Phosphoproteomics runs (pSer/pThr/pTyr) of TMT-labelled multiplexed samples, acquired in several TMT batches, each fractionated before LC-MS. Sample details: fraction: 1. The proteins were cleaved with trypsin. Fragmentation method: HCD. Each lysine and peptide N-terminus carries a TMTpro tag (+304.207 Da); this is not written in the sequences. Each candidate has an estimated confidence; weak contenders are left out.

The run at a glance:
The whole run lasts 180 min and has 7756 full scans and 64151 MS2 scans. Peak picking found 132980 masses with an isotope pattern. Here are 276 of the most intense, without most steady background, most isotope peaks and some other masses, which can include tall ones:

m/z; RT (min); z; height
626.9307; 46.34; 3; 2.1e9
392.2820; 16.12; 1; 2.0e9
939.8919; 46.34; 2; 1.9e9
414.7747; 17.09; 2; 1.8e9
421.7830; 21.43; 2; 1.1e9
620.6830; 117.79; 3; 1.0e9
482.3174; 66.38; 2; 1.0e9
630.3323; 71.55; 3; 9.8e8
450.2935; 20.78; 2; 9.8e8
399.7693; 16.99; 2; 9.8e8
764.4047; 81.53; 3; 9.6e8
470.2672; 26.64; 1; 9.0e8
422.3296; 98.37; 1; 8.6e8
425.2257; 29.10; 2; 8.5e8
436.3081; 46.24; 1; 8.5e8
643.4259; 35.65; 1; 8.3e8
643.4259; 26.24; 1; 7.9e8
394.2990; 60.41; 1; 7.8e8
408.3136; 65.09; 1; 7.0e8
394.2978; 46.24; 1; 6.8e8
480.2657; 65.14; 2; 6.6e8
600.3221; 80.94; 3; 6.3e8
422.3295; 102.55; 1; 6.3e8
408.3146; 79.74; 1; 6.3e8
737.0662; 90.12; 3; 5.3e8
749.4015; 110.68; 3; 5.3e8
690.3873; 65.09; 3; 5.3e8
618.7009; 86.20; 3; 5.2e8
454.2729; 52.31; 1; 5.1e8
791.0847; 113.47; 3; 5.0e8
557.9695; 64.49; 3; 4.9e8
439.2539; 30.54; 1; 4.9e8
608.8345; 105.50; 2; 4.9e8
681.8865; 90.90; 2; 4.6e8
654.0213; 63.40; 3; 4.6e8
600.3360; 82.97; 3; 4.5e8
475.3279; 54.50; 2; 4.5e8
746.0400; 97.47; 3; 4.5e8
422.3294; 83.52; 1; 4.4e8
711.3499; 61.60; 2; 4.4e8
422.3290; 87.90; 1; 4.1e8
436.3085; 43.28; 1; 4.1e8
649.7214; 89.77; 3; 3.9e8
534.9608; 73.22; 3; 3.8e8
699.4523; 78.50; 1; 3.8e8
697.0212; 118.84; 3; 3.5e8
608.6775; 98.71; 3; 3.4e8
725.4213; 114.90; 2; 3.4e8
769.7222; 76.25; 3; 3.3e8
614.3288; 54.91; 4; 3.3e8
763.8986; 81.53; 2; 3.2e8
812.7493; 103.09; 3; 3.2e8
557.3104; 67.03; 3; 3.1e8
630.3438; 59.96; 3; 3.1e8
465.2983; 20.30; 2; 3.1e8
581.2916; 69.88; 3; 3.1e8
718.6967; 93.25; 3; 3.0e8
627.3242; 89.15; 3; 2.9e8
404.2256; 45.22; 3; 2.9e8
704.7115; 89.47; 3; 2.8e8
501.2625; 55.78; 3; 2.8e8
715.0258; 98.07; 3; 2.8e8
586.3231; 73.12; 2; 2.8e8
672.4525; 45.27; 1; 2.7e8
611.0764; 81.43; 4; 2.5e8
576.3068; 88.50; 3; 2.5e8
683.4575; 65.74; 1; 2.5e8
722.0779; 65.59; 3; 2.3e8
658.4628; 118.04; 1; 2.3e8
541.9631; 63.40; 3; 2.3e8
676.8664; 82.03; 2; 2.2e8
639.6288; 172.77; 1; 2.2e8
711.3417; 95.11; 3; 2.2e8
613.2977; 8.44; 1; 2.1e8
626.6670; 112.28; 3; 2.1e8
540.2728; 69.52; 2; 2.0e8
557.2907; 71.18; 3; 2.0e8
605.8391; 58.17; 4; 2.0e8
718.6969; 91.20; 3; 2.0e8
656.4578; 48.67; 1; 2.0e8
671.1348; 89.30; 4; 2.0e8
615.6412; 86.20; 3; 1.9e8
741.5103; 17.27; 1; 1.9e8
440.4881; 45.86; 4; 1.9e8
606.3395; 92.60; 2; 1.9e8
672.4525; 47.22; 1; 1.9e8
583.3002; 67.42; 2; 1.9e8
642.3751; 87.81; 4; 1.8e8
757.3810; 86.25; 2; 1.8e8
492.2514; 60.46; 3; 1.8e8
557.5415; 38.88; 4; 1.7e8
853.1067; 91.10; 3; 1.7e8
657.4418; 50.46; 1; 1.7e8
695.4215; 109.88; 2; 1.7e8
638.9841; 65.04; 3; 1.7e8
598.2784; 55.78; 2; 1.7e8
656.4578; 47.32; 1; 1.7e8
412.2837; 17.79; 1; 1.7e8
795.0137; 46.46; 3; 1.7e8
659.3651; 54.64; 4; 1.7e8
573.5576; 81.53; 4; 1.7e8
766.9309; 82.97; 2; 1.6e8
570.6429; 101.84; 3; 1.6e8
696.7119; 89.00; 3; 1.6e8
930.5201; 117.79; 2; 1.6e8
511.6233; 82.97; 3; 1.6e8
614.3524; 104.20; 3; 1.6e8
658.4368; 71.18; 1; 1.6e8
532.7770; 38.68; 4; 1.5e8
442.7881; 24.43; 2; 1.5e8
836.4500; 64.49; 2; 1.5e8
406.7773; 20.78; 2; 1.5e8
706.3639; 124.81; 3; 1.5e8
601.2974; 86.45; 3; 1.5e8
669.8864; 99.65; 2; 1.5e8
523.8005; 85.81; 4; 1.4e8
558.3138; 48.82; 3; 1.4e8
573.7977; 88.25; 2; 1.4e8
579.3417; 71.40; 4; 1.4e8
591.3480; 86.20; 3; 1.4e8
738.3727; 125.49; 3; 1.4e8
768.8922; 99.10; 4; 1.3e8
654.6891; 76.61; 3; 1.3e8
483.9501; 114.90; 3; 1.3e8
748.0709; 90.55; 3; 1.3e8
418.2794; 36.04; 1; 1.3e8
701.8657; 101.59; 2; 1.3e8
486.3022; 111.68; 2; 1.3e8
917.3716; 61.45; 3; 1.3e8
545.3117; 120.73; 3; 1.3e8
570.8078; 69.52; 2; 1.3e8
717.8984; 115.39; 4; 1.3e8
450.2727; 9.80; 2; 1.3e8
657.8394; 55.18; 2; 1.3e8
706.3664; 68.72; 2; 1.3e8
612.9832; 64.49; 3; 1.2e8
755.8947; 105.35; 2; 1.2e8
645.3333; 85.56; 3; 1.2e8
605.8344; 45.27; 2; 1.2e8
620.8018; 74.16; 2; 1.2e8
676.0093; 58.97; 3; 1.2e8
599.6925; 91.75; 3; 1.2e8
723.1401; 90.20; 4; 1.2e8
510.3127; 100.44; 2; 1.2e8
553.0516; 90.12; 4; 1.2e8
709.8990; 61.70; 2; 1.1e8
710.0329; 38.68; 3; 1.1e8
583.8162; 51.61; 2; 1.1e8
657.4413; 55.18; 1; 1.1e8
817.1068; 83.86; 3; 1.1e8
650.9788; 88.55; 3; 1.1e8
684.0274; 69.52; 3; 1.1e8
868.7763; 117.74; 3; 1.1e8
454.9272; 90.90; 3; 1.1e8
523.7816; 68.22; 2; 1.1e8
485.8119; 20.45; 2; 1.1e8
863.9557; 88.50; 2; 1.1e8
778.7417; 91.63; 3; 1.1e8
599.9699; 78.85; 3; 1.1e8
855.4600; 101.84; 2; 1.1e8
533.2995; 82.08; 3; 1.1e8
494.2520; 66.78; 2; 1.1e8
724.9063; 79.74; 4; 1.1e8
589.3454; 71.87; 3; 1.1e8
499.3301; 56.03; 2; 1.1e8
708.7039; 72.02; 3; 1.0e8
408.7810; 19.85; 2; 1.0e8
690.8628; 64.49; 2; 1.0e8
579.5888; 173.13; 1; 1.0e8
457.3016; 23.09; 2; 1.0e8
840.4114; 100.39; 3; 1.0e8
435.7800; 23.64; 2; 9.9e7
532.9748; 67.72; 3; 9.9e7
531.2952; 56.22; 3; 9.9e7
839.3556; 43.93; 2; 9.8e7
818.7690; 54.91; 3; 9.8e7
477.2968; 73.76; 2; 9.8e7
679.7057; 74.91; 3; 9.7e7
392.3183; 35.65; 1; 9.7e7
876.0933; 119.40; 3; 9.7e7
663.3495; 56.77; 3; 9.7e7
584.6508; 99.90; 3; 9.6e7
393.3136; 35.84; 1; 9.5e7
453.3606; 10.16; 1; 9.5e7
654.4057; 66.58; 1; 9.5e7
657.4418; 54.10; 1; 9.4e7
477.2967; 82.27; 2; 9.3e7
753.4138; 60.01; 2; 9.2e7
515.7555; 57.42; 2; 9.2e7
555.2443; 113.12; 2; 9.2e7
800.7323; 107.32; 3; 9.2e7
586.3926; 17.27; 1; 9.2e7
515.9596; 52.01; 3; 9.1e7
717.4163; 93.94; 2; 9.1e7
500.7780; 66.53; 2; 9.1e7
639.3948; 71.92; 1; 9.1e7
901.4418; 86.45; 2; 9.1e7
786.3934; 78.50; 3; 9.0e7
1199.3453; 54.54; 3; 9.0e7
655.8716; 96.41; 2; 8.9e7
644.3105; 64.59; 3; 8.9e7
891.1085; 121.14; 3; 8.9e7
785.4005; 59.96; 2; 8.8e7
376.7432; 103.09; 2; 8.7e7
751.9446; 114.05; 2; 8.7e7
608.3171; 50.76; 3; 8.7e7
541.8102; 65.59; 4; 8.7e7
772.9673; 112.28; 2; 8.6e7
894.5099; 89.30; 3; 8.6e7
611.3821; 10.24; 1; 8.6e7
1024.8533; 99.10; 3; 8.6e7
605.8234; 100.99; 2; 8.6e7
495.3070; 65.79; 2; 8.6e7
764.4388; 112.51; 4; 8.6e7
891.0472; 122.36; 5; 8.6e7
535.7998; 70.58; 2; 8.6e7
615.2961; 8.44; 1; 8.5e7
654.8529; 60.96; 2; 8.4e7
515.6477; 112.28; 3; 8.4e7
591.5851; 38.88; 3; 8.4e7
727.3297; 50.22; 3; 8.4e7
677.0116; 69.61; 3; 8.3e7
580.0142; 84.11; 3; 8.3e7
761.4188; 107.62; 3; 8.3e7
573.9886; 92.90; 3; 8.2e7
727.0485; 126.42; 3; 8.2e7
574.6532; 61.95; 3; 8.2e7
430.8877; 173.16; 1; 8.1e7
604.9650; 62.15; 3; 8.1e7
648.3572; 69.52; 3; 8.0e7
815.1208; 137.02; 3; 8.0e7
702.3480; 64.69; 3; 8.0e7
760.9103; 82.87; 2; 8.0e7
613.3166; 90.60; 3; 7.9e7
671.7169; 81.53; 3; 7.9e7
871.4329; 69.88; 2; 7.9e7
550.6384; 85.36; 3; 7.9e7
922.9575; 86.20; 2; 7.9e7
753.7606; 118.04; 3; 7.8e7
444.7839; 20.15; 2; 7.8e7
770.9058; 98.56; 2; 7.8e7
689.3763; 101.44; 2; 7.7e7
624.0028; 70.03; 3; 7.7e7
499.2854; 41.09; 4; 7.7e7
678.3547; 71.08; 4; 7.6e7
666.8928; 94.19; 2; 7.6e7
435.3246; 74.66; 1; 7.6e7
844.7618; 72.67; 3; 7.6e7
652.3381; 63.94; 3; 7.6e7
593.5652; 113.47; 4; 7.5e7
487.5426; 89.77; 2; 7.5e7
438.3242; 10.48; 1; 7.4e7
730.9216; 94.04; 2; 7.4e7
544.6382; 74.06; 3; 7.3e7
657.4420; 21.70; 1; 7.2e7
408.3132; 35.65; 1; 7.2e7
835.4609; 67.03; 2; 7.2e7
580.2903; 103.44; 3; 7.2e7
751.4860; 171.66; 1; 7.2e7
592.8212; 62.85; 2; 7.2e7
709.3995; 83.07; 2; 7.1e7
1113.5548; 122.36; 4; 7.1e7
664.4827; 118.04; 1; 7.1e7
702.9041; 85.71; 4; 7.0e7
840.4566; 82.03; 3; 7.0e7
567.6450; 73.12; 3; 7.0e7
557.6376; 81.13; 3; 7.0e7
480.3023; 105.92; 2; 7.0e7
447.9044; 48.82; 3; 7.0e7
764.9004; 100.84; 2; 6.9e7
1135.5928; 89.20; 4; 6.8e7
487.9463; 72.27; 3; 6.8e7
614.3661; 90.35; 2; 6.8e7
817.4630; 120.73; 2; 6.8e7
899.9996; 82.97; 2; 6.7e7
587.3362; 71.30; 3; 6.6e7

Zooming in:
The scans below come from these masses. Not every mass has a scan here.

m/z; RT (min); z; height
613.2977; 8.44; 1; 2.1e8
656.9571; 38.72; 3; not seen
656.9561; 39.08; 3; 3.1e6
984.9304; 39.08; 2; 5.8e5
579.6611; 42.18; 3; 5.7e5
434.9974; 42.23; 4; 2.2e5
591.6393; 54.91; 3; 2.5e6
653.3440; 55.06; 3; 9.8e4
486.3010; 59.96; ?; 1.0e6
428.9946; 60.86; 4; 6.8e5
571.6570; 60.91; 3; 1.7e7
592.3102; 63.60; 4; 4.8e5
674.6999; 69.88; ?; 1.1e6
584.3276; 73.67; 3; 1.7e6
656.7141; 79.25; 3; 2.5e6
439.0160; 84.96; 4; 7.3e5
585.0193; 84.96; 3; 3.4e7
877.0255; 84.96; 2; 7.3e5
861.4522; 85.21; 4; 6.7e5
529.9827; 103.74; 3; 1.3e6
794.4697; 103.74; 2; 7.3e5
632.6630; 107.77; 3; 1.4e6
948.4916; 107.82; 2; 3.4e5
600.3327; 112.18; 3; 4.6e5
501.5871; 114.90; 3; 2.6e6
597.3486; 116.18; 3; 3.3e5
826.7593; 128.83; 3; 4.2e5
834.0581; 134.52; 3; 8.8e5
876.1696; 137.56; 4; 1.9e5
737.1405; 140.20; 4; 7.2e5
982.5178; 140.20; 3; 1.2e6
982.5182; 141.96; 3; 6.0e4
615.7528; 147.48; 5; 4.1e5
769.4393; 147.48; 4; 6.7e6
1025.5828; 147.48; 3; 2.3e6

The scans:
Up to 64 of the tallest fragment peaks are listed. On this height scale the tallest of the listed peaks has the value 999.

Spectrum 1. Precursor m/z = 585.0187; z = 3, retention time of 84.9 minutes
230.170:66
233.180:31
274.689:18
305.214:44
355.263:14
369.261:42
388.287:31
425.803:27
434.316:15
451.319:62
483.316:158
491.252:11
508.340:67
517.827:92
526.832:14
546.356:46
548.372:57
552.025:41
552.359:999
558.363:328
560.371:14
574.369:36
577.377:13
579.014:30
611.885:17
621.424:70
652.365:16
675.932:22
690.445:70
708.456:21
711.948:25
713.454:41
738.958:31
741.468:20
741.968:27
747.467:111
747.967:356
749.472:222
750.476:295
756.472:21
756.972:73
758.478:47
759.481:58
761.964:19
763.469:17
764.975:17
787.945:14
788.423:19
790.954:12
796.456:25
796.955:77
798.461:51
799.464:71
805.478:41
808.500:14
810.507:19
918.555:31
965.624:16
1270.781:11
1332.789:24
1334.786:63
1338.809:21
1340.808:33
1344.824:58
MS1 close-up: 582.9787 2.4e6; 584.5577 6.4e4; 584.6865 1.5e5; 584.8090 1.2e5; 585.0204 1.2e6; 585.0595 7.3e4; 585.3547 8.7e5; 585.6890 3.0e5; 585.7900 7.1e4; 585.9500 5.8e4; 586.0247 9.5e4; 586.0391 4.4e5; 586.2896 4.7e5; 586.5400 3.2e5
Putative IDs:
  KLDS(+79.97)LGK [0.99]
Ion assignments:
mz,ion
552.359,parent-H3PO4^3+
483.316,b3^2+
517.827,b4-H3PO4^2+
621.424,y3
690.445,y4-H3PO4
508.340,y2
451.319,y1
305.214,tag ion
369.261,b1^2+
805.478,y5-H3PO4
574.369,b5-H3PO4^2+
918.555,y6-H3PO4
579.014,parent-H2O^3+
425.803,b2^2+
788.423,y4
965.624,b3

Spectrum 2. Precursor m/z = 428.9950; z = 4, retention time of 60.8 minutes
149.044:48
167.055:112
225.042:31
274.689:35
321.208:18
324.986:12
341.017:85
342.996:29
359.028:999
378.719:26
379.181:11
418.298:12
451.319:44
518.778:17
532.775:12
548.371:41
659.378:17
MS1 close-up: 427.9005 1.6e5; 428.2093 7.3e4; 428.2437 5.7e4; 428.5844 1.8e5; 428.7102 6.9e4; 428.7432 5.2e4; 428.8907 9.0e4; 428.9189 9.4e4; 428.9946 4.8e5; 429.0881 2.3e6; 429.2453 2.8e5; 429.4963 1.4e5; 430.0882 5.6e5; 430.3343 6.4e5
Putative IDs:
  ERS(+79.97)PPLTPK [0.85]
  none of these [0.15]
Ion assignments:
mz,ion
451.319,y1
548.371,y2
274.689,y2^2+
378.719,b4-H3PO4^2+
659.378,b3-H3PO4
532.775,b6^2+
379.181,b3^2+

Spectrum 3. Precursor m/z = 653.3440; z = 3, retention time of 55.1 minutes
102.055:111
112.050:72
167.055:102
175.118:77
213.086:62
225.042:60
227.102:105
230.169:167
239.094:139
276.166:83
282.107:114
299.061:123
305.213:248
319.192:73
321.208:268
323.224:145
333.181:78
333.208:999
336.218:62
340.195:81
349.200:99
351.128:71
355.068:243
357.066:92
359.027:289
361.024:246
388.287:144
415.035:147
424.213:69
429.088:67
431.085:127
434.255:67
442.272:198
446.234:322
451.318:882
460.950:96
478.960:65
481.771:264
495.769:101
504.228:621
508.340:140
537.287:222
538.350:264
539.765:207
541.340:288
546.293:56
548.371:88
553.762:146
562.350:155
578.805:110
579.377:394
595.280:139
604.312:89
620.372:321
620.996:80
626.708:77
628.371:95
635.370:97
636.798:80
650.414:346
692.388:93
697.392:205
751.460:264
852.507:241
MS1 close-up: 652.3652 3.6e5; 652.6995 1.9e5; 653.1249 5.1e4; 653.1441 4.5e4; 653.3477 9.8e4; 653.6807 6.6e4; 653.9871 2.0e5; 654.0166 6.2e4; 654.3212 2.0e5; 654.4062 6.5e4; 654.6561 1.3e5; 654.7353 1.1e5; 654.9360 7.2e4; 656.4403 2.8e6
Putative IDs:
  HVSS(+79.97)PDVTTAQK [0.98]
Ion assignments:
mz,ion
451.318,y1
504.228,b6^2+
579.377,y2
650.414,y3
541.340,b2
751.460,y4
305.213,tag ion
852.507,y5
697.392,b4-H3PO4
442.272,b1
562.350,y2-NH3
553.762,b7^2+
595.280,b8-H2O^2+
349.200,b4-H3PO4^2+
628.371,b3

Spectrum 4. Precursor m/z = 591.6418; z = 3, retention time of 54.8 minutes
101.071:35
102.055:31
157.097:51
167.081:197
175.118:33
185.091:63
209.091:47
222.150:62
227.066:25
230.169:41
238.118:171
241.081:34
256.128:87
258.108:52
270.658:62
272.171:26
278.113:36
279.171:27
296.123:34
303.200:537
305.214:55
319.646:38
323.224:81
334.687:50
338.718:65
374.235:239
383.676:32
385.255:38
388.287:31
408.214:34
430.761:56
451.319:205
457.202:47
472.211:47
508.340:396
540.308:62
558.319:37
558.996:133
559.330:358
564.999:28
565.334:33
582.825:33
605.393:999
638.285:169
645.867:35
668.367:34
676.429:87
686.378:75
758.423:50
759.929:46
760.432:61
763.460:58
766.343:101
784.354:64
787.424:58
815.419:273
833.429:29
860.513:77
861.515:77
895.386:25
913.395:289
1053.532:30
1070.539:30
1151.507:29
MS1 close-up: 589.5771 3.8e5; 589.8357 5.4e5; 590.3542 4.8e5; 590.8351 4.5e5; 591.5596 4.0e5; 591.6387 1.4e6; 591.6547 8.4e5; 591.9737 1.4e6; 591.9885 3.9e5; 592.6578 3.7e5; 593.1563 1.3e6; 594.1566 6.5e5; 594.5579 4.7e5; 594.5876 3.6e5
Putative IDs:
  S(+79.97)PSQEPSAPGK [0.99]
Ion assignments:
mz,ion
605.393,y3
303.200,y3^2+
508.340,y2
913.395,b5
815.419,b5-H3PO4
451.319,y1
167.081,internal PS-H2O
238.118,internal PSA-H2O
638.285,b3-H2O
766.343,b4-H2O
676.429,y4
256.128,internal PSA
860.513,y6
861.515,y6 iso1
686.378,b4-H3PO4
338.718,y4^2+
784.354,b4
185.091,internal PS
763.460,y5
430.761,y6^2+
305.214,tag ion
258.108,internal QE
157.097,internal PS-CO
472.211,b1
558.319,b3-H3PO4
101.071,Imm-Q
102.055,Imm-E
1070.539,b8-H3PO4
895.386,b5-H2O

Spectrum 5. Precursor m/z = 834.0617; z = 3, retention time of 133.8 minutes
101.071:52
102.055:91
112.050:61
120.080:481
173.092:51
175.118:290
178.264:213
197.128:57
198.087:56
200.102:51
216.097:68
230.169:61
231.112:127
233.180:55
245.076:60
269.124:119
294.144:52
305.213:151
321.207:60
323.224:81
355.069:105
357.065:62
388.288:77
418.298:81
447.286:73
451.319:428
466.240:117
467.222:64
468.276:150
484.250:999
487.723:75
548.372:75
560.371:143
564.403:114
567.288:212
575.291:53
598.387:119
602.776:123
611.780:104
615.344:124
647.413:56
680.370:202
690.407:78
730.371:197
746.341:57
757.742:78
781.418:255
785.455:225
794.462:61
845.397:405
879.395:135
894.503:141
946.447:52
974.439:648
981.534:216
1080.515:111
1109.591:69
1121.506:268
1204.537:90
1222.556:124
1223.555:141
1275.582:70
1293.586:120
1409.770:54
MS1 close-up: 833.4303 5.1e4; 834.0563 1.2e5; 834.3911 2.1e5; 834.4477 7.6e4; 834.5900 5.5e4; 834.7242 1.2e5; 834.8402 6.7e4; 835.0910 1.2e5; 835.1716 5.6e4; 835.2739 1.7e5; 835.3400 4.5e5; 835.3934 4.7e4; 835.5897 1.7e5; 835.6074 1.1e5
Putative IDs:
  YFDDEFTAQSITIT(+79.97)PPDR [0.99]
Ion assignments:
mz,ion
484.250,y4
974.439,b5
120.080,Imm-F
845.397,b4
175.118,y1
1121.506,b6
781.418,y7-H3PO4
981.534,y9-H3PO4
567.288,y5-H3PO4
680.370,y6-H3PO4
730.371,b3
305.213,tag ion
468.276,b1
1223.555,b7 iso1
894.503,y8-H3PO4
879.395,y7
1222.556,b7
615.344,b2
1293.586,b8
466.240,y4-H2O
102.055,Imm-E
1204.537,b7-H2O
1275.582,b8-H2O
1109.591,y10-H3PO4
216.097,internal QS
467.222,y4-NH3
245.076,internal DE
198.087,internal QS-H2O
101.071,Imm-Q
946.447,a5
173.092,internal TA
200.102,internal AQ

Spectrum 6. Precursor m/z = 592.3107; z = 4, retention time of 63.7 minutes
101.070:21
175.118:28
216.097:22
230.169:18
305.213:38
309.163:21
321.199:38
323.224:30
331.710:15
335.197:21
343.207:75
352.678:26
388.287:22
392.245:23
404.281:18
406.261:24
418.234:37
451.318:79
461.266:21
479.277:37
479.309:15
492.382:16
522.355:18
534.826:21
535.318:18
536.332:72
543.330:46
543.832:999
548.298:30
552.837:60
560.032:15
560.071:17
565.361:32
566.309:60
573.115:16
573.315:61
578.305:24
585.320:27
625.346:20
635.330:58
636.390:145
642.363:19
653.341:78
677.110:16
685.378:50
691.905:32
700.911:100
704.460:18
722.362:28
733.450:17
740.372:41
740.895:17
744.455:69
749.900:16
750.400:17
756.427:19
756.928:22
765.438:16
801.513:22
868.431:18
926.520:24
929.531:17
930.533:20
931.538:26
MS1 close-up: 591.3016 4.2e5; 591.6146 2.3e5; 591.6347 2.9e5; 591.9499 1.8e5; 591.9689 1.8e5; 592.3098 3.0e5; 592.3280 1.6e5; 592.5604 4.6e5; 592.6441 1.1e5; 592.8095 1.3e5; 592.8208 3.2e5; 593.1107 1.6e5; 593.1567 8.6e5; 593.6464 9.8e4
Putative IDs:
  SSSSSQESLNRPLS(+79.97)AK [0.95]
Ion assignments:
mz,ion
636.390,y9-H3PO4^2+
700.911,y10-H3PO4^2+
451.318,y1
653.341,b4
536.332,y7-H3PO4^2+
566.309,b3
635.330,b4-H2O
685.378,y9^2+
740.372,b5
305.213,tag ion
479.277,b2
548.298,b3-H2O
722.362,b5-H2O
585.320,y7^2+
392.245,b1
801.513,y5-H3PO4
461.266,b2-H2O
101.070,Imm-Q
625.346,a4
868.431,b6
522.355,y2
704.460,y4-H3PO4
750.400,y10^2+ iso1
740.895,y10-H2O^2+
749.900,y10^2+
479.309,y6-H3PO4^2+

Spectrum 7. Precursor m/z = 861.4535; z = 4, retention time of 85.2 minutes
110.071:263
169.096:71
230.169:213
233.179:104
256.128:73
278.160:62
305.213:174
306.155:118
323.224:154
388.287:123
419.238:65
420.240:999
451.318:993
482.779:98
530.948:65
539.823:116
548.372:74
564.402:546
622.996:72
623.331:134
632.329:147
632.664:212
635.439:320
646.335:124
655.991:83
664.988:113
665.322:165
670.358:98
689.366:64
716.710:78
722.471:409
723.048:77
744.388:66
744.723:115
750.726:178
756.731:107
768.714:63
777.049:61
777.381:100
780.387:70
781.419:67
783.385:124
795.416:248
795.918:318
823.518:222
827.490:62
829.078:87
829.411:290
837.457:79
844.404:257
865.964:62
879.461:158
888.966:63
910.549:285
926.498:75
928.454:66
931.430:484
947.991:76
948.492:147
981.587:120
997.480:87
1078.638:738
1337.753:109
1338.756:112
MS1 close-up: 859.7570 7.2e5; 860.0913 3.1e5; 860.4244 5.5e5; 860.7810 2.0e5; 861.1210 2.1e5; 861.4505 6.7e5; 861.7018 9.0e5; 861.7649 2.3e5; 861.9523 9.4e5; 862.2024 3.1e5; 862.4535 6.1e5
Putative IDs:
  DPESES(+79.97)PKEPAHIGTTPASTSALK [0.55]
  DPES(+79.97)ESPKEPAHIGTTPASTSALK [0.40]
The peaks do not settle the modification site.
Ion assignments (top candidate):
mz,ion
420.240,b1
451.318,y1
1078.638,y8
564.402,y2
931.430,b6-H3PO4
722.471,y4
635.439,y3
795.918,b9-H3PO4^2+ iso1
910.549,y6
110.071,Imm-H
844.404,b9^2+
795.416,b9-H3PO4^2+
823.518,y5
305.213,tag ion
665.322,b12^3+ iso1
879.461,b11-H3PO4^2+
948.492,b12-H3PO4^2+ iso1
646.335,b3
981.587,y7
306.155,internal PAH
539.823,y8^2+
664.988,b12^3+
1338.756,y11 iso1
1337.753,y11
482.779,y7-NH3^2+
947.991,b12-H3PO4^2+
256.128,internal PAS
169.096,internal PA
928.454,b11^2+
419.238,internal PAHI
827.490,internal PKEPA

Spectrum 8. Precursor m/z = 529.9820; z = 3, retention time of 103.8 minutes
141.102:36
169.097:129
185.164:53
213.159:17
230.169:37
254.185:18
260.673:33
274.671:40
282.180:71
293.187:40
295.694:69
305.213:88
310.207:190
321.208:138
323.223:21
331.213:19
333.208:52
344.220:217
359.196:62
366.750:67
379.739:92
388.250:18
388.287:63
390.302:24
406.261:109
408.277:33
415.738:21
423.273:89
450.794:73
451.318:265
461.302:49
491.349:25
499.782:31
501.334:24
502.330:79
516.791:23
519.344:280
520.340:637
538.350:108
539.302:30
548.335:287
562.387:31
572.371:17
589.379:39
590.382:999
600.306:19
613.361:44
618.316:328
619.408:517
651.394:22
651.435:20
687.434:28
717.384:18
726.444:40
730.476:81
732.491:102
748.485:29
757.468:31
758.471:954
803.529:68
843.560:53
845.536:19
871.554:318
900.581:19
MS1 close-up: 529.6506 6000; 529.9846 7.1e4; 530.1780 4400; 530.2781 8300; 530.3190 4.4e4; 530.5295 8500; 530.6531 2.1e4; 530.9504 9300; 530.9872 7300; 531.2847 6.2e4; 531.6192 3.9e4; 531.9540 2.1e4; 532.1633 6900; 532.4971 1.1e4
Putative IDs:
  TIAPALVS(+79.97)K [0.99]
Ion assignments:
mz,ion
590.382,b3
758.471,b5
520.340,y2-H3PO4
619.408,y3-H3PO4
618.316,y2
871.554,b6
519.344,b2
451.318,y1
310.207,y3-H3PO4^2+
169.097,internal AP
406.261,b1
732.491,y4-H3PO4
305.213,tag ion
730.476,a5
450.794,y6-H3PO4^2+
282.180,internal IAP
803.529,y5-H3PO4
366.750,y4-H3PO4^2+
359.196,y3^2+
185.164,internal LV-CO
843.560,a6
141.102,internal AP-CO
260.673,y2-H3PO4^2+
499.782,y6^2+
562.387,a3
687.434,b4
491.349,a2
501.334,b2-H2O
415.738,y4^2+
900.581,y6-H3PO4
600.306,y2-H2O
717.384,y3
213.159,internal LV
572.371,b3-H2O

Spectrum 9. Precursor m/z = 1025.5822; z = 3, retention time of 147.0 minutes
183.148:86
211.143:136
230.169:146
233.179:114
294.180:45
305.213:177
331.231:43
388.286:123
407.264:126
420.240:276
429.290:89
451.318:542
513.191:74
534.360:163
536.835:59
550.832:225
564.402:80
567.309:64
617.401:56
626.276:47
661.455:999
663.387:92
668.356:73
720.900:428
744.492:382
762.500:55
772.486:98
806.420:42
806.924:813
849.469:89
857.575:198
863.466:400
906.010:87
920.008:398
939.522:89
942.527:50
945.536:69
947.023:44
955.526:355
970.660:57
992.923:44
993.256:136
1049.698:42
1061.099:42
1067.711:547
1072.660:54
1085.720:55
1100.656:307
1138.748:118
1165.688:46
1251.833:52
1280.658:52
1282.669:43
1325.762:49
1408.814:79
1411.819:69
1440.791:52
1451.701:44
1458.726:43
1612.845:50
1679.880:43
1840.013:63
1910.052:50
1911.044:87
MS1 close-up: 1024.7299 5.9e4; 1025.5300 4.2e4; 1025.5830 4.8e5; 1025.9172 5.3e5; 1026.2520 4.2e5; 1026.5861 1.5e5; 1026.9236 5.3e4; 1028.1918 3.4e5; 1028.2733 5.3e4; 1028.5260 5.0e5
Putative IDs:
  DFTKPQDGDIIAPLIT(+79.97)PLK [0.98]
Ion assignments:
mz,ion
661.455,y3
806.924,b9^2+
1067.711,y7-H3PO4
451.318,y1
720.900,b7^2+
863.466,b10^2+
920.008,b11^2+
744.492,y4-H3PO4
955.526,b12^2+
1100.656,b4
420.240,b1
550.832,b4^2+
857.575,y5-H3PO4
305.213,tag ion
534.360,y7-H3PO4^2+
211.143,internal PL
993.256,parent-H3PO4^3+ iso1
1138.748,y8-H3PO4
663.387,b6^2+
429.290,y5-H3PO4^2+
939.522,y14^2+
1911.044,b12 iso1
183.148,internal PL-CO
564.402,y2
513.191,internal PQDGD
668.356,b3
567.309,b2
970.660,y6-H3PO4
1072.660,a4
1251.833,y9-H3PO4
1440.791,b7
1612.845,b9
1910.052,b12
1325.762,b6
626.276,internal PQDGDI
1165.688,y7
992.923,parent-H3PO4^3+
331.231,y3^2+

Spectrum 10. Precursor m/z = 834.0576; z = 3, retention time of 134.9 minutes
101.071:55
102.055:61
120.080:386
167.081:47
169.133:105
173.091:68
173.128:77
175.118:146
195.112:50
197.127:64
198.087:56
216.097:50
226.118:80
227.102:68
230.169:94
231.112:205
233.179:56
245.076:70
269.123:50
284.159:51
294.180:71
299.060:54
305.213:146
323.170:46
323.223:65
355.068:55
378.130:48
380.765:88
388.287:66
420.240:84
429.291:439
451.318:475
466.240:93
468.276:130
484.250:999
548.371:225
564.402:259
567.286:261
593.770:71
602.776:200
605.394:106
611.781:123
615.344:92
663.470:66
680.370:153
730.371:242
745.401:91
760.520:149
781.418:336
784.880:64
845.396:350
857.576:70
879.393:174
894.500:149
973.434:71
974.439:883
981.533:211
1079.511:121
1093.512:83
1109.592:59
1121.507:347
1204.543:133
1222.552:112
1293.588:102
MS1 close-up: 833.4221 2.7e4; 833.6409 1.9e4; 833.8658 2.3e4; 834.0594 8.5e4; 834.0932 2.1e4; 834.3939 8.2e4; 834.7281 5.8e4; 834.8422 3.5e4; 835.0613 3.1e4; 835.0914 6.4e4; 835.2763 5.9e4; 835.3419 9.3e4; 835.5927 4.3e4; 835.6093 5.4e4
The same precursor as scan 5. Recurring here: that scan's b4, b5, b6, b7, b8, y1, y4 and y7.
Putative IDs:
  YFDDEFTAQSITIT(+79.97)PPDR [0.99]
Ion assignments:
mz,ion
484.250,y4
974.439,b5
120.080,Imm-F
845.396,b4
1121.507,b6
781.418,y7-H3PO4
567.286,y5-H3PO4
730.371,b3
981.533,y9-H3PO4
879.393,y7
680.370,y6-H3PO4
894.500,y8-H3PO4
305.213,tag ion
175.118,y1
1204.543,b7-H2O
468.276,b1
1079.511,y9
1222.552,b7
1293.588,b8
466.240,y4-H2O
615.344,b2
1093.512,a6
245.076,internal DE
173.091,internal TA
102.055,Imm-E
1109.592,y10-H3PO4
198.087,internal QS-H2O
101.071,Imm-Q
216.097,internal QS
195.112,internal PP
378.130,internal FDD

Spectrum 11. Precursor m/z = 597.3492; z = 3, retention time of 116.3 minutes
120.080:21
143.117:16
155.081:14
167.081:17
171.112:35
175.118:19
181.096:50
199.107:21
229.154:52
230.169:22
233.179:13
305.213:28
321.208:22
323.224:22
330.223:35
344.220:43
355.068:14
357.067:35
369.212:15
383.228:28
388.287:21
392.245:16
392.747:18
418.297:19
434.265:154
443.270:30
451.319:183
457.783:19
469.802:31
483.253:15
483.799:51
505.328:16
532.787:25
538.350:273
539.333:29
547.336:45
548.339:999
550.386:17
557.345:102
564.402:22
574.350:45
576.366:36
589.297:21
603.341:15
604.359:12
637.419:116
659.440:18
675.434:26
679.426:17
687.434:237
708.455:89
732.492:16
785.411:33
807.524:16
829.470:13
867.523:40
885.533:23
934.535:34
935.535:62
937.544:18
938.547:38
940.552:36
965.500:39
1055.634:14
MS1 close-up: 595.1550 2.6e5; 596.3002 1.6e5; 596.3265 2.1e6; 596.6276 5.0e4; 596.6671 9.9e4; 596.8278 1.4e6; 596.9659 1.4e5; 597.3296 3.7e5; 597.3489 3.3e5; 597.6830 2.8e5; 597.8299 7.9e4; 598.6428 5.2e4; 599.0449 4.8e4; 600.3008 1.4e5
Putative IDs:
  TVS(+79.97)LPTVAVSK [0.98]
Ion assignments:
mz,ion
538.350,y2
687.434,b4-H3PO4
451.319,y1
637.419,y3
708.455,y4
574.350,b3-H3PO4
965.500,b6-H2O
785.411,b4
305.213,tag ion
885.533,b6-H3PO4
505.328,b2
807.524,y5
369.212,internal PTVA
1055.634,b8-H3PO4

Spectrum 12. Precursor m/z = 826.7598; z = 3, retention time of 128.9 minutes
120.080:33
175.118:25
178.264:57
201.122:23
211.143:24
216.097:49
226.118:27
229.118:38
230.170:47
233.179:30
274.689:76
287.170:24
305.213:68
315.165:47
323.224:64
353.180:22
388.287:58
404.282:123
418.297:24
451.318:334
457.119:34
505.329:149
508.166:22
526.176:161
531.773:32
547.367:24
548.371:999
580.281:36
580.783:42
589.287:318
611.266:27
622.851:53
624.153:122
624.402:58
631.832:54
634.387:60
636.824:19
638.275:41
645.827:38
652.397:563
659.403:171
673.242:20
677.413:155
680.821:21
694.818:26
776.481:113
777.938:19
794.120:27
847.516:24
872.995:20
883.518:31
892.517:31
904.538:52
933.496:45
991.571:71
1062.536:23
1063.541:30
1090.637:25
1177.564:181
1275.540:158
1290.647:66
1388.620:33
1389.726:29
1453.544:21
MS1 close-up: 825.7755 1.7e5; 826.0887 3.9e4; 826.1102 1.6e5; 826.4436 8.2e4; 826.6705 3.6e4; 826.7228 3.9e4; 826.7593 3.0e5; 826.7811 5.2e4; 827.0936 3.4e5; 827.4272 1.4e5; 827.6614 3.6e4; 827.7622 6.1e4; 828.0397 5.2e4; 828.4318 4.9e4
Putative IDs:
  VTFPS(+79.97)DEDIVSGAVEPK [0.98]
Ion assignments:
mz,ion
548.371,y2
652.397,b3
451.318,y1
1177.564,b8-H3PO4
659.403,y3-H2O
1275.540,b8
677.413,y3
505.329,b2
404.282,b1
624.153,internal PS(+79.97)DED
776.481,y4
274.689,y2^2+
991.571,y7
305.213,tag ion
1290.647,b9-H3PO4
634.387,b3-H2O
624.402,a3
904.538,y6
216.097,internal SGA
315.165,internal VSGA
933.496,b6-H3PO4
229.118,internal DI
1388.620,b9
120.080,Imm-F
1063.541,b7-H3PO4 iso1
1389.726,b10-H3PO4
1090.637,y8
847.516,y5
1062.536,b7-H3PO4
201.122,internal DI-CO

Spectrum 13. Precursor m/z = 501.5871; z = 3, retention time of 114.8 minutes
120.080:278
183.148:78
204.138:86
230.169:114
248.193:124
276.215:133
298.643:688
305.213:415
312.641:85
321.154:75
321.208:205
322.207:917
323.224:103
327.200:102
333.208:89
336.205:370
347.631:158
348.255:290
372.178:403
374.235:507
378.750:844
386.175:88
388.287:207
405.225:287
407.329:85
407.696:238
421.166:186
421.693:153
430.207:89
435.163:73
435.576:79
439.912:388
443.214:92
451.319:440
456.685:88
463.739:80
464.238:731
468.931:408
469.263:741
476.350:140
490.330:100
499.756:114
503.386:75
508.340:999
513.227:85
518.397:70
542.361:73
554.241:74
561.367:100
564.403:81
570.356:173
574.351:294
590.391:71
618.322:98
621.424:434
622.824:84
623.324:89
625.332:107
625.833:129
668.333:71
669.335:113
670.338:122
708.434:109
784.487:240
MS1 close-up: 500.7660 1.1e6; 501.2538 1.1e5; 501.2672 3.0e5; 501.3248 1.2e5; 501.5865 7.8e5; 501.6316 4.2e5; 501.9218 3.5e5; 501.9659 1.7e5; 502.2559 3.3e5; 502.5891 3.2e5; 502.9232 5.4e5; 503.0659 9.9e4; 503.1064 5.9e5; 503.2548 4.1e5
Putative IDs: not identified

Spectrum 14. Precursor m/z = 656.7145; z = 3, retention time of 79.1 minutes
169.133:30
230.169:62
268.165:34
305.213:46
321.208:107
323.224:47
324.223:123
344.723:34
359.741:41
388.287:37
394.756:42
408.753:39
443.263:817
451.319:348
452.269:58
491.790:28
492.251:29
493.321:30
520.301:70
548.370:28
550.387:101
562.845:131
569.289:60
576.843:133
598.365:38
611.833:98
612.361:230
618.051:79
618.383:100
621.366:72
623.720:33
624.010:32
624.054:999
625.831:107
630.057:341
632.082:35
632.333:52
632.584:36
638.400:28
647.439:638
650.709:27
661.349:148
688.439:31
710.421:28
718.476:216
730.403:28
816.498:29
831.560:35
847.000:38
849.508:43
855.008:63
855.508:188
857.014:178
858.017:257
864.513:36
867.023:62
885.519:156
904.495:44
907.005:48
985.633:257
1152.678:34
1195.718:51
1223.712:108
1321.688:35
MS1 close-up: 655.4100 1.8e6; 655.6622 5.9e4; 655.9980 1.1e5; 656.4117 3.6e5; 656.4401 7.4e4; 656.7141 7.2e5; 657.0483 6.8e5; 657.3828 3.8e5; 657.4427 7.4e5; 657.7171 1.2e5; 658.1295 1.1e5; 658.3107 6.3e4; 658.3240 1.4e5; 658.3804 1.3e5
Putative IDs:
  RLNQS(+79.97)PGLAPVK [0.99]
Ion assignments:
mz,ion
624.054,parent-H3PO4^3+
443.263,b5-H3PO4^2+
647.439,y3
451.319,y1
985.633,y7
612.361,b9-H3PO4^2+
718.476,y4
885.519,b5-H3PO4
661.349,b9^2+
576.843,b8-H3PO4^2+
324.223,y3^2+
1223.712,b9-H3PO4
625.831,b8^2+
550.387,y2
520.301,b7-H3PO4^2+
569.289,b7^2+
632.333,y9-NH3^2+
305.213,tag ion
359.741,y4^2+
408.753,b4^2+
1321.688,b9
831.560,y5
1152.678,b8-H3PO4
344.723,b3^2+
268.165,internal PGL
688.439,b3
493.321,y7^2+
816.498,b4
492.251,b5^2+
710.421,b11-H3PO4^2+
491.790,b6-H3PO4^2+
650.709,parent-H2O^3+

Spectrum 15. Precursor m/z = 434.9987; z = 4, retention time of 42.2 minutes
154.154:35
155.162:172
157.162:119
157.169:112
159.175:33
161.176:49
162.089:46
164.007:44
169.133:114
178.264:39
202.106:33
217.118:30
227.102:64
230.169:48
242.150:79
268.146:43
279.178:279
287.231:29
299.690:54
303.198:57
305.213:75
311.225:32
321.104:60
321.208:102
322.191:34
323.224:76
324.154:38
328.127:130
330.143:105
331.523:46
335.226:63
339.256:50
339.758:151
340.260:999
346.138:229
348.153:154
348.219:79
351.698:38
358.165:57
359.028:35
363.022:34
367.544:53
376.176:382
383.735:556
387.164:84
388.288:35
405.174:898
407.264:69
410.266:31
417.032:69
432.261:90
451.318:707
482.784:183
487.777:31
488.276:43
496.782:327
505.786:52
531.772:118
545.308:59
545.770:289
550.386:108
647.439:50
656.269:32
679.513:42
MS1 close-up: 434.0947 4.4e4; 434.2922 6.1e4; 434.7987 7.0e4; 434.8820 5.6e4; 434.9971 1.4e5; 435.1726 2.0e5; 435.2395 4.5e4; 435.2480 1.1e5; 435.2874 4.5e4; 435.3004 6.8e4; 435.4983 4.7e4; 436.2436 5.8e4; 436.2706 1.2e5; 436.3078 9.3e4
Putative IDs:
  RHVS(+79.97)PEPVK [0.95]
Ion assignments:
mz,ion
451.318,y1
383.735,b4-H3PO4^2+
496.782,b6-H3PO4^2+
545.770,b6^2+
550.386,y2
432.261,b5-H3PO4^2+
305.213,tag ion
545.308,b7-H3PO4^2+
299.690,b2^2+
647.439,y3
324.154,internal PEP

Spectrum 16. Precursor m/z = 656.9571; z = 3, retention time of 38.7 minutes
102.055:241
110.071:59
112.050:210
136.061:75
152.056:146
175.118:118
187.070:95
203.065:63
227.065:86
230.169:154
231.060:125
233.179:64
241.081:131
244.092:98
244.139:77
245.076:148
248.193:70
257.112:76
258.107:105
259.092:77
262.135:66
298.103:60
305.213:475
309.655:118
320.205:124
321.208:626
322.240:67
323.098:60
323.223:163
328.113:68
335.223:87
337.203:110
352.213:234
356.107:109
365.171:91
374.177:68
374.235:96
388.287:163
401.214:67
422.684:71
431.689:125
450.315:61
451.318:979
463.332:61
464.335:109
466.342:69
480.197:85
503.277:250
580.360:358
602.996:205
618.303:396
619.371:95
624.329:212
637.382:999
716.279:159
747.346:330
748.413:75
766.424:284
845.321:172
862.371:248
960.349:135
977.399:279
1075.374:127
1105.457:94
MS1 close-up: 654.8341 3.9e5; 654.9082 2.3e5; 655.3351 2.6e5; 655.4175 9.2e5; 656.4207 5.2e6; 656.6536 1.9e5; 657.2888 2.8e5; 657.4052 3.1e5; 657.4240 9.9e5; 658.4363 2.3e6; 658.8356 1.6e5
Putative IDs:
  S(+79.97)EDEDDQEGEK [0.99]
Ion assignments:
mz,ion
637.382,y3
451.318,y1
305.213,tag ion
618.303,b3-H3PO4
580.360,y2
747.346,b4-H3PO4
766.424,y4
977.399,b6-H3PO4
503.277,b2-H3PO4
862.371,b5-H3PO4
102.055,Imm-E
845.321,b4
716.279,b3
245.076,internal ED
960.349,b5
1075.374,b6
231.060,internal DD
258.107,internal QE
244.092,internal DQ
619.371,y3-H2O
187.070,internal EG
1105.457,b7-H3PO4
227.065,internal ED-H2O
748.413,y4-H2O
203.065,internal DD-CO

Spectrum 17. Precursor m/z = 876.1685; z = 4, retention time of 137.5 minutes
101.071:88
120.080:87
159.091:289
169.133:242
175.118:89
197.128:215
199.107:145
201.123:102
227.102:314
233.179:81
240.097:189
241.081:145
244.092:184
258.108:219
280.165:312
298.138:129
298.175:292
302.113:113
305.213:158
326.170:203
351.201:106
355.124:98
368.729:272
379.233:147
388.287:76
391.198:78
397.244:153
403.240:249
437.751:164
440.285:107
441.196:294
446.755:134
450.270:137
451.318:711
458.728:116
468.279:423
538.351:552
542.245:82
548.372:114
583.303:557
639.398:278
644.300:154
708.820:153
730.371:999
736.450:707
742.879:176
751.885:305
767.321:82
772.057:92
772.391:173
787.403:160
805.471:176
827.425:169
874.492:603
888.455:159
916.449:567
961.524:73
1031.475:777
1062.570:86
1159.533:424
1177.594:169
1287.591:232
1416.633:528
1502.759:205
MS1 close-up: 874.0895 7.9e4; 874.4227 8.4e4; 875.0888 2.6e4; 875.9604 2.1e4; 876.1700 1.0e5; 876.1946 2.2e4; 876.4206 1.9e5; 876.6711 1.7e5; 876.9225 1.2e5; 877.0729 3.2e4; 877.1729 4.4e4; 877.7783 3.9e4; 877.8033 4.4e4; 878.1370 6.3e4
Putative IDs:
  YDFWDQQEPVTVAPEVDTSSS(+79.97)PTSK [0.99]
Ion assignments:
mz,ion
730.371,b3
1031.475,b5
451.318,y1
736.450,y4
916.449,b4
583.303,b2
538.351,y2
1416.633,b8
1159.533,b6
468.279,b1
227.102,internal EP
280.165,internal PVT-H2O
441.196,internal PEVD
298.175,internal PVT
159.091,Imm-W
639.398,y3
368.729,y4^2+
403.240,y5-H3PO4^2+
169.133,internal PV-CO
1287.591,b7
258.108,internal QE
197.128,internal PV
326.170,internal EPV
240.097,internal QE-H2O
244.092,internal DQ
805.471,y5-H3PO4
888.455,a4
305.213,tag ion
397.244,internal PVTV
199.107,internal PT
446.755,y6-H3PO4^2+
298.138,internal APE
302.113,internal WD
440.285,a1
201.123,internal VT
101.071,Imm-Q
120.080,Imm-F
542.245,internal PEVDT

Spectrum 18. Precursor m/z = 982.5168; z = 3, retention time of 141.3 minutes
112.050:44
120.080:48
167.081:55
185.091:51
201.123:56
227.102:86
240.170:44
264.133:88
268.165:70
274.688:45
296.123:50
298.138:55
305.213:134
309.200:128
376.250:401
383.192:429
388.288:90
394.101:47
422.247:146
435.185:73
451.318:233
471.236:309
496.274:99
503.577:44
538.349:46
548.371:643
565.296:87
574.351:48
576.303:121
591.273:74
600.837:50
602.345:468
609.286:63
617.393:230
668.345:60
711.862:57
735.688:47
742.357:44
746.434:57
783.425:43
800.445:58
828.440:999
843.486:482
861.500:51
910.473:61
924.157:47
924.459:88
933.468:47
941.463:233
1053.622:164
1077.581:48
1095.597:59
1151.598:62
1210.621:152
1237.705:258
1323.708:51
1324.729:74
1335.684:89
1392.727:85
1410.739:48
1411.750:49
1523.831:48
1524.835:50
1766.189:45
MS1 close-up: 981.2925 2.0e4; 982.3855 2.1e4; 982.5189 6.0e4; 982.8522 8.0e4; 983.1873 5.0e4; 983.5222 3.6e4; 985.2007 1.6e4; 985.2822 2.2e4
Putative IDs:
  APEPEPGLDLSLSPSPLPES(+79.97)PK [0.99]
Ion assignments:
mz,ion
828.440,b5
548.371,y2
843.486,y5-H3PO4
602.345,b3
383.192,internal PGLD
376.250,b1
471.236,y5^2+
1237.705,y9-H3PO4
451.318,y1
941.463,y5
617.393,y3-H3PO4
1053.622,y7-H3PO4
1210.621,b9
422.247,y5-H3PO4^2+
305.213,tag ion
309.200,y3-H3PO4^2+
576.303,y7^2+
496.274,internal PGLDL
1335.684,y9
227.102,internal PE
1392.727,b11-H2O
1324.729,y10-H3PO4
268.165,internal PGL
609.286,internal PEPGLD
1151.598,y7
668.345,y9^2+
1095.597,b8
800.445,a5
746.434,y4-H3PO4
711.862,y10^2+
201.123,internal LS
167.081,internal SP-H2O
185.091,internal SP
1323.708,b10
1524.835,b12 iso1
1411.750,b11 iso1
574.351,a3
1523.831,b12
1410.739,b11
1077.581,b8-H2O
394.101,internal PES(+79.97)
274.688,y2^2+

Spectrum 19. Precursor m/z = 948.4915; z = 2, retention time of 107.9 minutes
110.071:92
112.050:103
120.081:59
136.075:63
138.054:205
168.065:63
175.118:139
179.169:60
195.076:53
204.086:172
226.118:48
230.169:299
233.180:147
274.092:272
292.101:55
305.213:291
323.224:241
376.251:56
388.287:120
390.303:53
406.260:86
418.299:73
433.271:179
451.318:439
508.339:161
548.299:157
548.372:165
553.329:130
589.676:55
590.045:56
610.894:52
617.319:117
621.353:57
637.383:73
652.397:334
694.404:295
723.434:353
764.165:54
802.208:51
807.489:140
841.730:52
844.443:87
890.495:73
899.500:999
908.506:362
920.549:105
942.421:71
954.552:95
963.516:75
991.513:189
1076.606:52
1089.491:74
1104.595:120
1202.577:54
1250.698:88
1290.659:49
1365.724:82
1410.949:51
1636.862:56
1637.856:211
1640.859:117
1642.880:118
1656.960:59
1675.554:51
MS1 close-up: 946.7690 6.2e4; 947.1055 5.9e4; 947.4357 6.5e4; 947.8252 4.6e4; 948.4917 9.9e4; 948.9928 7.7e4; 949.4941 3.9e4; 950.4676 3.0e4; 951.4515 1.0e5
Putative IDs:
  QDS(+79.97)LNFIGEGK [0.98]
Ion assignments:
mz,ion
899.500,parent-H3PO4^2+
451.318,y1
694.404,y4
305.213,tag ion
991.513,b6-H3PO4
433.271,b1
508.339,y2
548.299,b2
807.489,y5
1104.595,b7-H3PO4
617.319,b3-H3PO4
954.552,y6
1250.698,y9-H3PO4
844.443,b5-H3PO4
1365.724,y10-H3PO4
1089.491,b6
637.383,y3
942.421,b5
120.081,Imm-F
1202.577,b7
1290.659,b9-H3PO4

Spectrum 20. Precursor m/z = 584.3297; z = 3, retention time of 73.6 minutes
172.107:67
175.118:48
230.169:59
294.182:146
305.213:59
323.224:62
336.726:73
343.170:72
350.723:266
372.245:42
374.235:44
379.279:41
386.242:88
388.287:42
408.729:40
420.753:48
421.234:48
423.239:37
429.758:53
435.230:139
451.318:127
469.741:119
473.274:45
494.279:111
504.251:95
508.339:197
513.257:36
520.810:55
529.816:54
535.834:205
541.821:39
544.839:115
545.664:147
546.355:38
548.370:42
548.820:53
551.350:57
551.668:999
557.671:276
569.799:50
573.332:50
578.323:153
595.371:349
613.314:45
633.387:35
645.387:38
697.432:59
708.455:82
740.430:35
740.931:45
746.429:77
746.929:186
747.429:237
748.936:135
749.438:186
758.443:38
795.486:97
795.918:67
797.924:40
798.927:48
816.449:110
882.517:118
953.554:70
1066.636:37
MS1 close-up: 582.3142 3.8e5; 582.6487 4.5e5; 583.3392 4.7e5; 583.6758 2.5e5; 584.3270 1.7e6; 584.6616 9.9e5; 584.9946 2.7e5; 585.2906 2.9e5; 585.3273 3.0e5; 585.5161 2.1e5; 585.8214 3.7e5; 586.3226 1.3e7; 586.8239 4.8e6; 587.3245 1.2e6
Putative IDs:
  RGS(+79.97)LASSLSGK [0.98]
Ion assignments:
mz,ion
551.668,parent-H3PO4^3+
595.371,y3
350.723,b4-H3PO4^2+
508.339,y2
578.323,parent-H2O^3+
294.182,b3-H3PO4^2+
435.230,b5^2+
451.318,y1
469.741,b6-H2O^2+
882.517,y6
795.486,y5
386.242,b5-H3PO4^2+
708.455,y4
343.170,b3^2+
953.554,y7
305.213,tag ion
529.816,b8-H3PO4^2+
429.758,b6-H3PO4^2+
573.332,b9-H3PO4^2+
569.799,b8-H2O^2+
473.274,b7-H3PO4^2+
613.314,b9-H2O^2+
1066.636,y8
513.257,b7-H2O^2+

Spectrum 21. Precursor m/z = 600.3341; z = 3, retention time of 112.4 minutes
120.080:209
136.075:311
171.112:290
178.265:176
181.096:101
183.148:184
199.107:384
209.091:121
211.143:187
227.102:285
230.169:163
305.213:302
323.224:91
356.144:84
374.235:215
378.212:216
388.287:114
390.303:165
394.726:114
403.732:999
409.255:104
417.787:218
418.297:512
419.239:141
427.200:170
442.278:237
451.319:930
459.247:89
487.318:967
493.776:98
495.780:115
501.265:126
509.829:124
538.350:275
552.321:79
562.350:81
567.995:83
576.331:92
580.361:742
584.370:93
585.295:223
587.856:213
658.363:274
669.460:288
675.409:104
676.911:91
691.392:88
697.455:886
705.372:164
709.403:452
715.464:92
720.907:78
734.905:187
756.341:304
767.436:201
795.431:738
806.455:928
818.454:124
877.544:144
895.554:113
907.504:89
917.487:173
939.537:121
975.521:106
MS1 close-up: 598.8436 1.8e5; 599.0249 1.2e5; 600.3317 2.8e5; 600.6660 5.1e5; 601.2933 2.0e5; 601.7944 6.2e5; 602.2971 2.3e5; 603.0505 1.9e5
Putative IDs:
  S(+79.97)LPLPTPEEK [0.99]
Ion assignments:
mz,ion
403.732,y4^2+
487.318,b2-H3PO4
451.319,y1
806.455,y4
697.455,b4-H3PO4
580.361,y2
795.431,b4
709.403,y3
199.107,internal PT
305.213,tag ion
171.112,internal PT-CO
227.102,internal PE
585.295,b2
767.436,a4
211.143,internal LP
183.148,internal LP-CO
209.091,internal PE-H2O
394.726,y4-H2O^2+
895.554,b6-H3PO4
975.521,b6-H2O
181.096,internal PT-H2O
493.776,y6-H2O^2+
584.370,b3-H3PO4
907.504,y5
691.392,y3-H2O
356.144,internal PEE
562.350,y2-H2O

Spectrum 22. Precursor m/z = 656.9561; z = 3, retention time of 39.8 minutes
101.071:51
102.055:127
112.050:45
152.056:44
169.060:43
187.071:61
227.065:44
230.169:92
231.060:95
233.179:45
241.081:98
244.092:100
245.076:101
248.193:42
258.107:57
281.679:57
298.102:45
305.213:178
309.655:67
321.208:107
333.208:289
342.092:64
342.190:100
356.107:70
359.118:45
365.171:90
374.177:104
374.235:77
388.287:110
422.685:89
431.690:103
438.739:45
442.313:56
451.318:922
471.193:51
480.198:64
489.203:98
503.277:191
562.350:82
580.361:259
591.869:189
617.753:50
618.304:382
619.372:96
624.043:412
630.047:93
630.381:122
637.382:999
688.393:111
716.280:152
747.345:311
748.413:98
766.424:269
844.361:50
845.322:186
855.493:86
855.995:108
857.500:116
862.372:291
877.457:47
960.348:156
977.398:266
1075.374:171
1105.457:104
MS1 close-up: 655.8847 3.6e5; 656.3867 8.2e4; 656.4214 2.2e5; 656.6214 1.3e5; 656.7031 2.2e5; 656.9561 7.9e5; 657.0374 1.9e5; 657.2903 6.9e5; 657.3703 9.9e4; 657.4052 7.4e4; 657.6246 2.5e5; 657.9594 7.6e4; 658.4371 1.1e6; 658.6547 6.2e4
The same precursor as scan 16. Shared peaks include scan 16's b3, b4, b5, b6, y1, y2, y3 and y4.
Putative IDs:
  S(+79.97)EDEDDQEGEK [0.99]
Ion assignments:
mz,ion
637.382,y3
451.318,y1
618.304,b3-H3PO4
747.345,b4-H3PO4
862.372,b5-H3PO4
766.424,y4
977.398,b6-H3PO4
580.361,y2
503.277,b2-H3PO4
845.322,b4
305.213,tag ion
1075.374,b6
960.348,b5
716.280,b3
102.055,Imm-E
1105.457,b7-H3PO4
245.076,internal ED
244.092,internal DQ
748.413,y4-H2O
619.372,y3-H2O
231.060,internal DD
562.350,y2-H2O
187.071,internal EG
258.107,internal QE
281.679,y2-H2O^2+
101.071,Imm-Q
877.457,y5-NH3
438.739,y5-H2O^2+
359.118,internal DDQ
227.065,internal ED-H2O
169.060,internal EG-H2O

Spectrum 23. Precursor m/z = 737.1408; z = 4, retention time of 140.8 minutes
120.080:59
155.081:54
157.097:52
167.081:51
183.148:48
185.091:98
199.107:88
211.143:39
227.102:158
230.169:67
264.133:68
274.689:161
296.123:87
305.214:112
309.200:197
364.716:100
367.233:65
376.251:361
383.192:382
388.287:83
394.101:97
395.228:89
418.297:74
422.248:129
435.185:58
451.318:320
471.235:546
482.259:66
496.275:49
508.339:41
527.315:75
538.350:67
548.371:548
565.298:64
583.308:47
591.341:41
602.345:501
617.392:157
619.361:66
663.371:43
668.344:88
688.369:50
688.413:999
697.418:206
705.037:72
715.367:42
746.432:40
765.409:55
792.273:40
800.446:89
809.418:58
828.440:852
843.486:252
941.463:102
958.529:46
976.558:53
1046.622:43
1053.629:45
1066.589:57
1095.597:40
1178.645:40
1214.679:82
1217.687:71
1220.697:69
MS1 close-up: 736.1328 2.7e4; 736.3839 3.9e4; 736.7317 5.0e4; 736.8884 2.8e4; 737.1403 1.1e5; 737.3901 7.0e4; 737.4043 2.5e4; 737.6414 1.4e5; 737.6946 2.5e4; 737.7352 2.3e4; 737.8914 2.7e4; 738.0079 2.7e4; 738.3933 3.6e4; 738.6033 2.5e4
The same neutral mass as scan 18, at another charge. Recurring here: scan 18's b5, b8, y1, y2, y2^2+, y5, y5^2+ and y9^2+.
Putative IDs:
  APEPEPGLDLSLSPSPLPES(+79.97)PK [0.99]
Ion assignments:
mz,ion
828.440,b5
548.371,y2
471.235,y5^2+
602.345,b3
383.192,internal PGLD
376.251,b1
451.318,y1
843.486,y5-H3PO4
309.200,y3-H3PO4^2+
274.689,y2^2+
227.102,internal PE
617.392,y3-H3PO4
422.248,y5-H3PO4^2+
305.214,tag ion
941.463,y5
185.091,internal SP
394.101,internal PES(+79.97)
800.446,a5
395.228,internal PSPL
199.107,internal PE-CO
668.344,y9^2+
527.315,y7-H3PO4^2+
619.361,y9-H3PO4^2+
155.081,internal PG
157.097,internal SP-CO
167.081,internal SP-H2O
496.275,internal PGLDL
183.148,internal PL-CO
583.308,internal PGLDLS
1053.629,y7-H3PO4
715.367,y3
746.432,y4-H3PO4
1095.597,b8
211.143,internal PL

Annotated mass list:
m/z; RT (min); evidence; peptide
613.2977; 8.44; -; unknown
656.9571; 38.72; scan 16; S(+79.97)EDEDDQEGEK
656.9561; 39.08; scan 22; S(+79.97)EDEDDQEGEK
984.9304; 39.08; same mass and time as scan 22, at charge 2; S(+79.97)EDEDDQEGEK
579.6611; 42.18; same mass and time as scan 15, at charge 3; RHVS(+79.97)PEPVK
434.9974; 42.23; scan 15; RHVS(+79.97)PEPVK
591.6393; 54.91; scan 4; S(+79.97)PSQEPSAPGK
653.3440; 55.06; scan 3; HVSS(+79.97)PDVTTAQK
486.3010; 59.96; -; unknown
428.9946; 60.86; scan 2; ERS(+79.97)PPLTPK
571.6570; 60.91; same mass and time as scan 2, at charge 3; ERS(+79.97)PPLTPK
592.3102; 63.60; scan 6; SSSSSQESLNRPLS(+79.97)AK
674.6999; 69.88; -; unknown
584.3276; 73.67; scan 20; RGS(+79.97)LASSLSGK
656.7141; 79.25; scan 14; RLNQS(+79.97)PGLAPVK
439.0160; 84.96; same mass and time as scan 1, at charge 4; KLDS(+79.97)LGK
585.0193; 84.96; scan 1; KLDS(+79.97)LGK
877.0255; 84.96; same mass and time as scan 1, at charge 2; KLDS(+79.97)LGK
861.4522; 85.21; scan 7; DPESES(+79.97)PKEPAHIGTTPASTSALK (site uncertain)
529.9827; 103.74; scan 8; TIAPALVS(+79.97)K
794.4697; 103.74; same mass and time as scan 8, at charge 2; TIAPALVS(+79.97)K
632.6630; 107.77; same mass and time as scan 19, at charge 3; QDS(+79.97)LNFIGEGK
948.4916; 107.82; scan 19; QDS(+79.97)LNFIGEGK
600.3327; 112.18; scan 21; S(+79.97)LPLPTPEEK
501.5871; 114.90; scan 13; unknown
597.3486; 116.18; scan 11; TVS(+79.97)LPTVAVSK
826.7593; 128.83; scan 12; VTFPS(+79.97)DEDIVSGAVEPK
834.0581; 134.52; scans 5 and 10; YFDDEFTAQSITIT(+79.97)PPDR
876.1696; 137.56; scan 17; YDFWDQQEPVTVAPEVDTSSS(+79.97)PTSK
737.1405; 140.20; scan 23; APEPEPGLDLSLSPSPLPES(+79.97)PK
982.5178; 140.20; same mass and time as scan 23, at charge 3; APEPEPGLDLSLSPSPLPES(+79.97)PK
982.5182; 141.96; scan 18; APEPEPGLDLSLSPSPLPES(+79.97)PK
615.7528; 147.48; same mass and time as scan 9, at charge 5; DFTKPQDGDIIAPLIT(+79.97)PLK
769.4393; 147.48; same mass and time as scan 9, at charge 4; DFTKPQDGDIIAPLIT(+79.97)PLK
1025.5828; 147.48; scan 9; DFTKPQDGDIIAPLIT(+79.97)PLK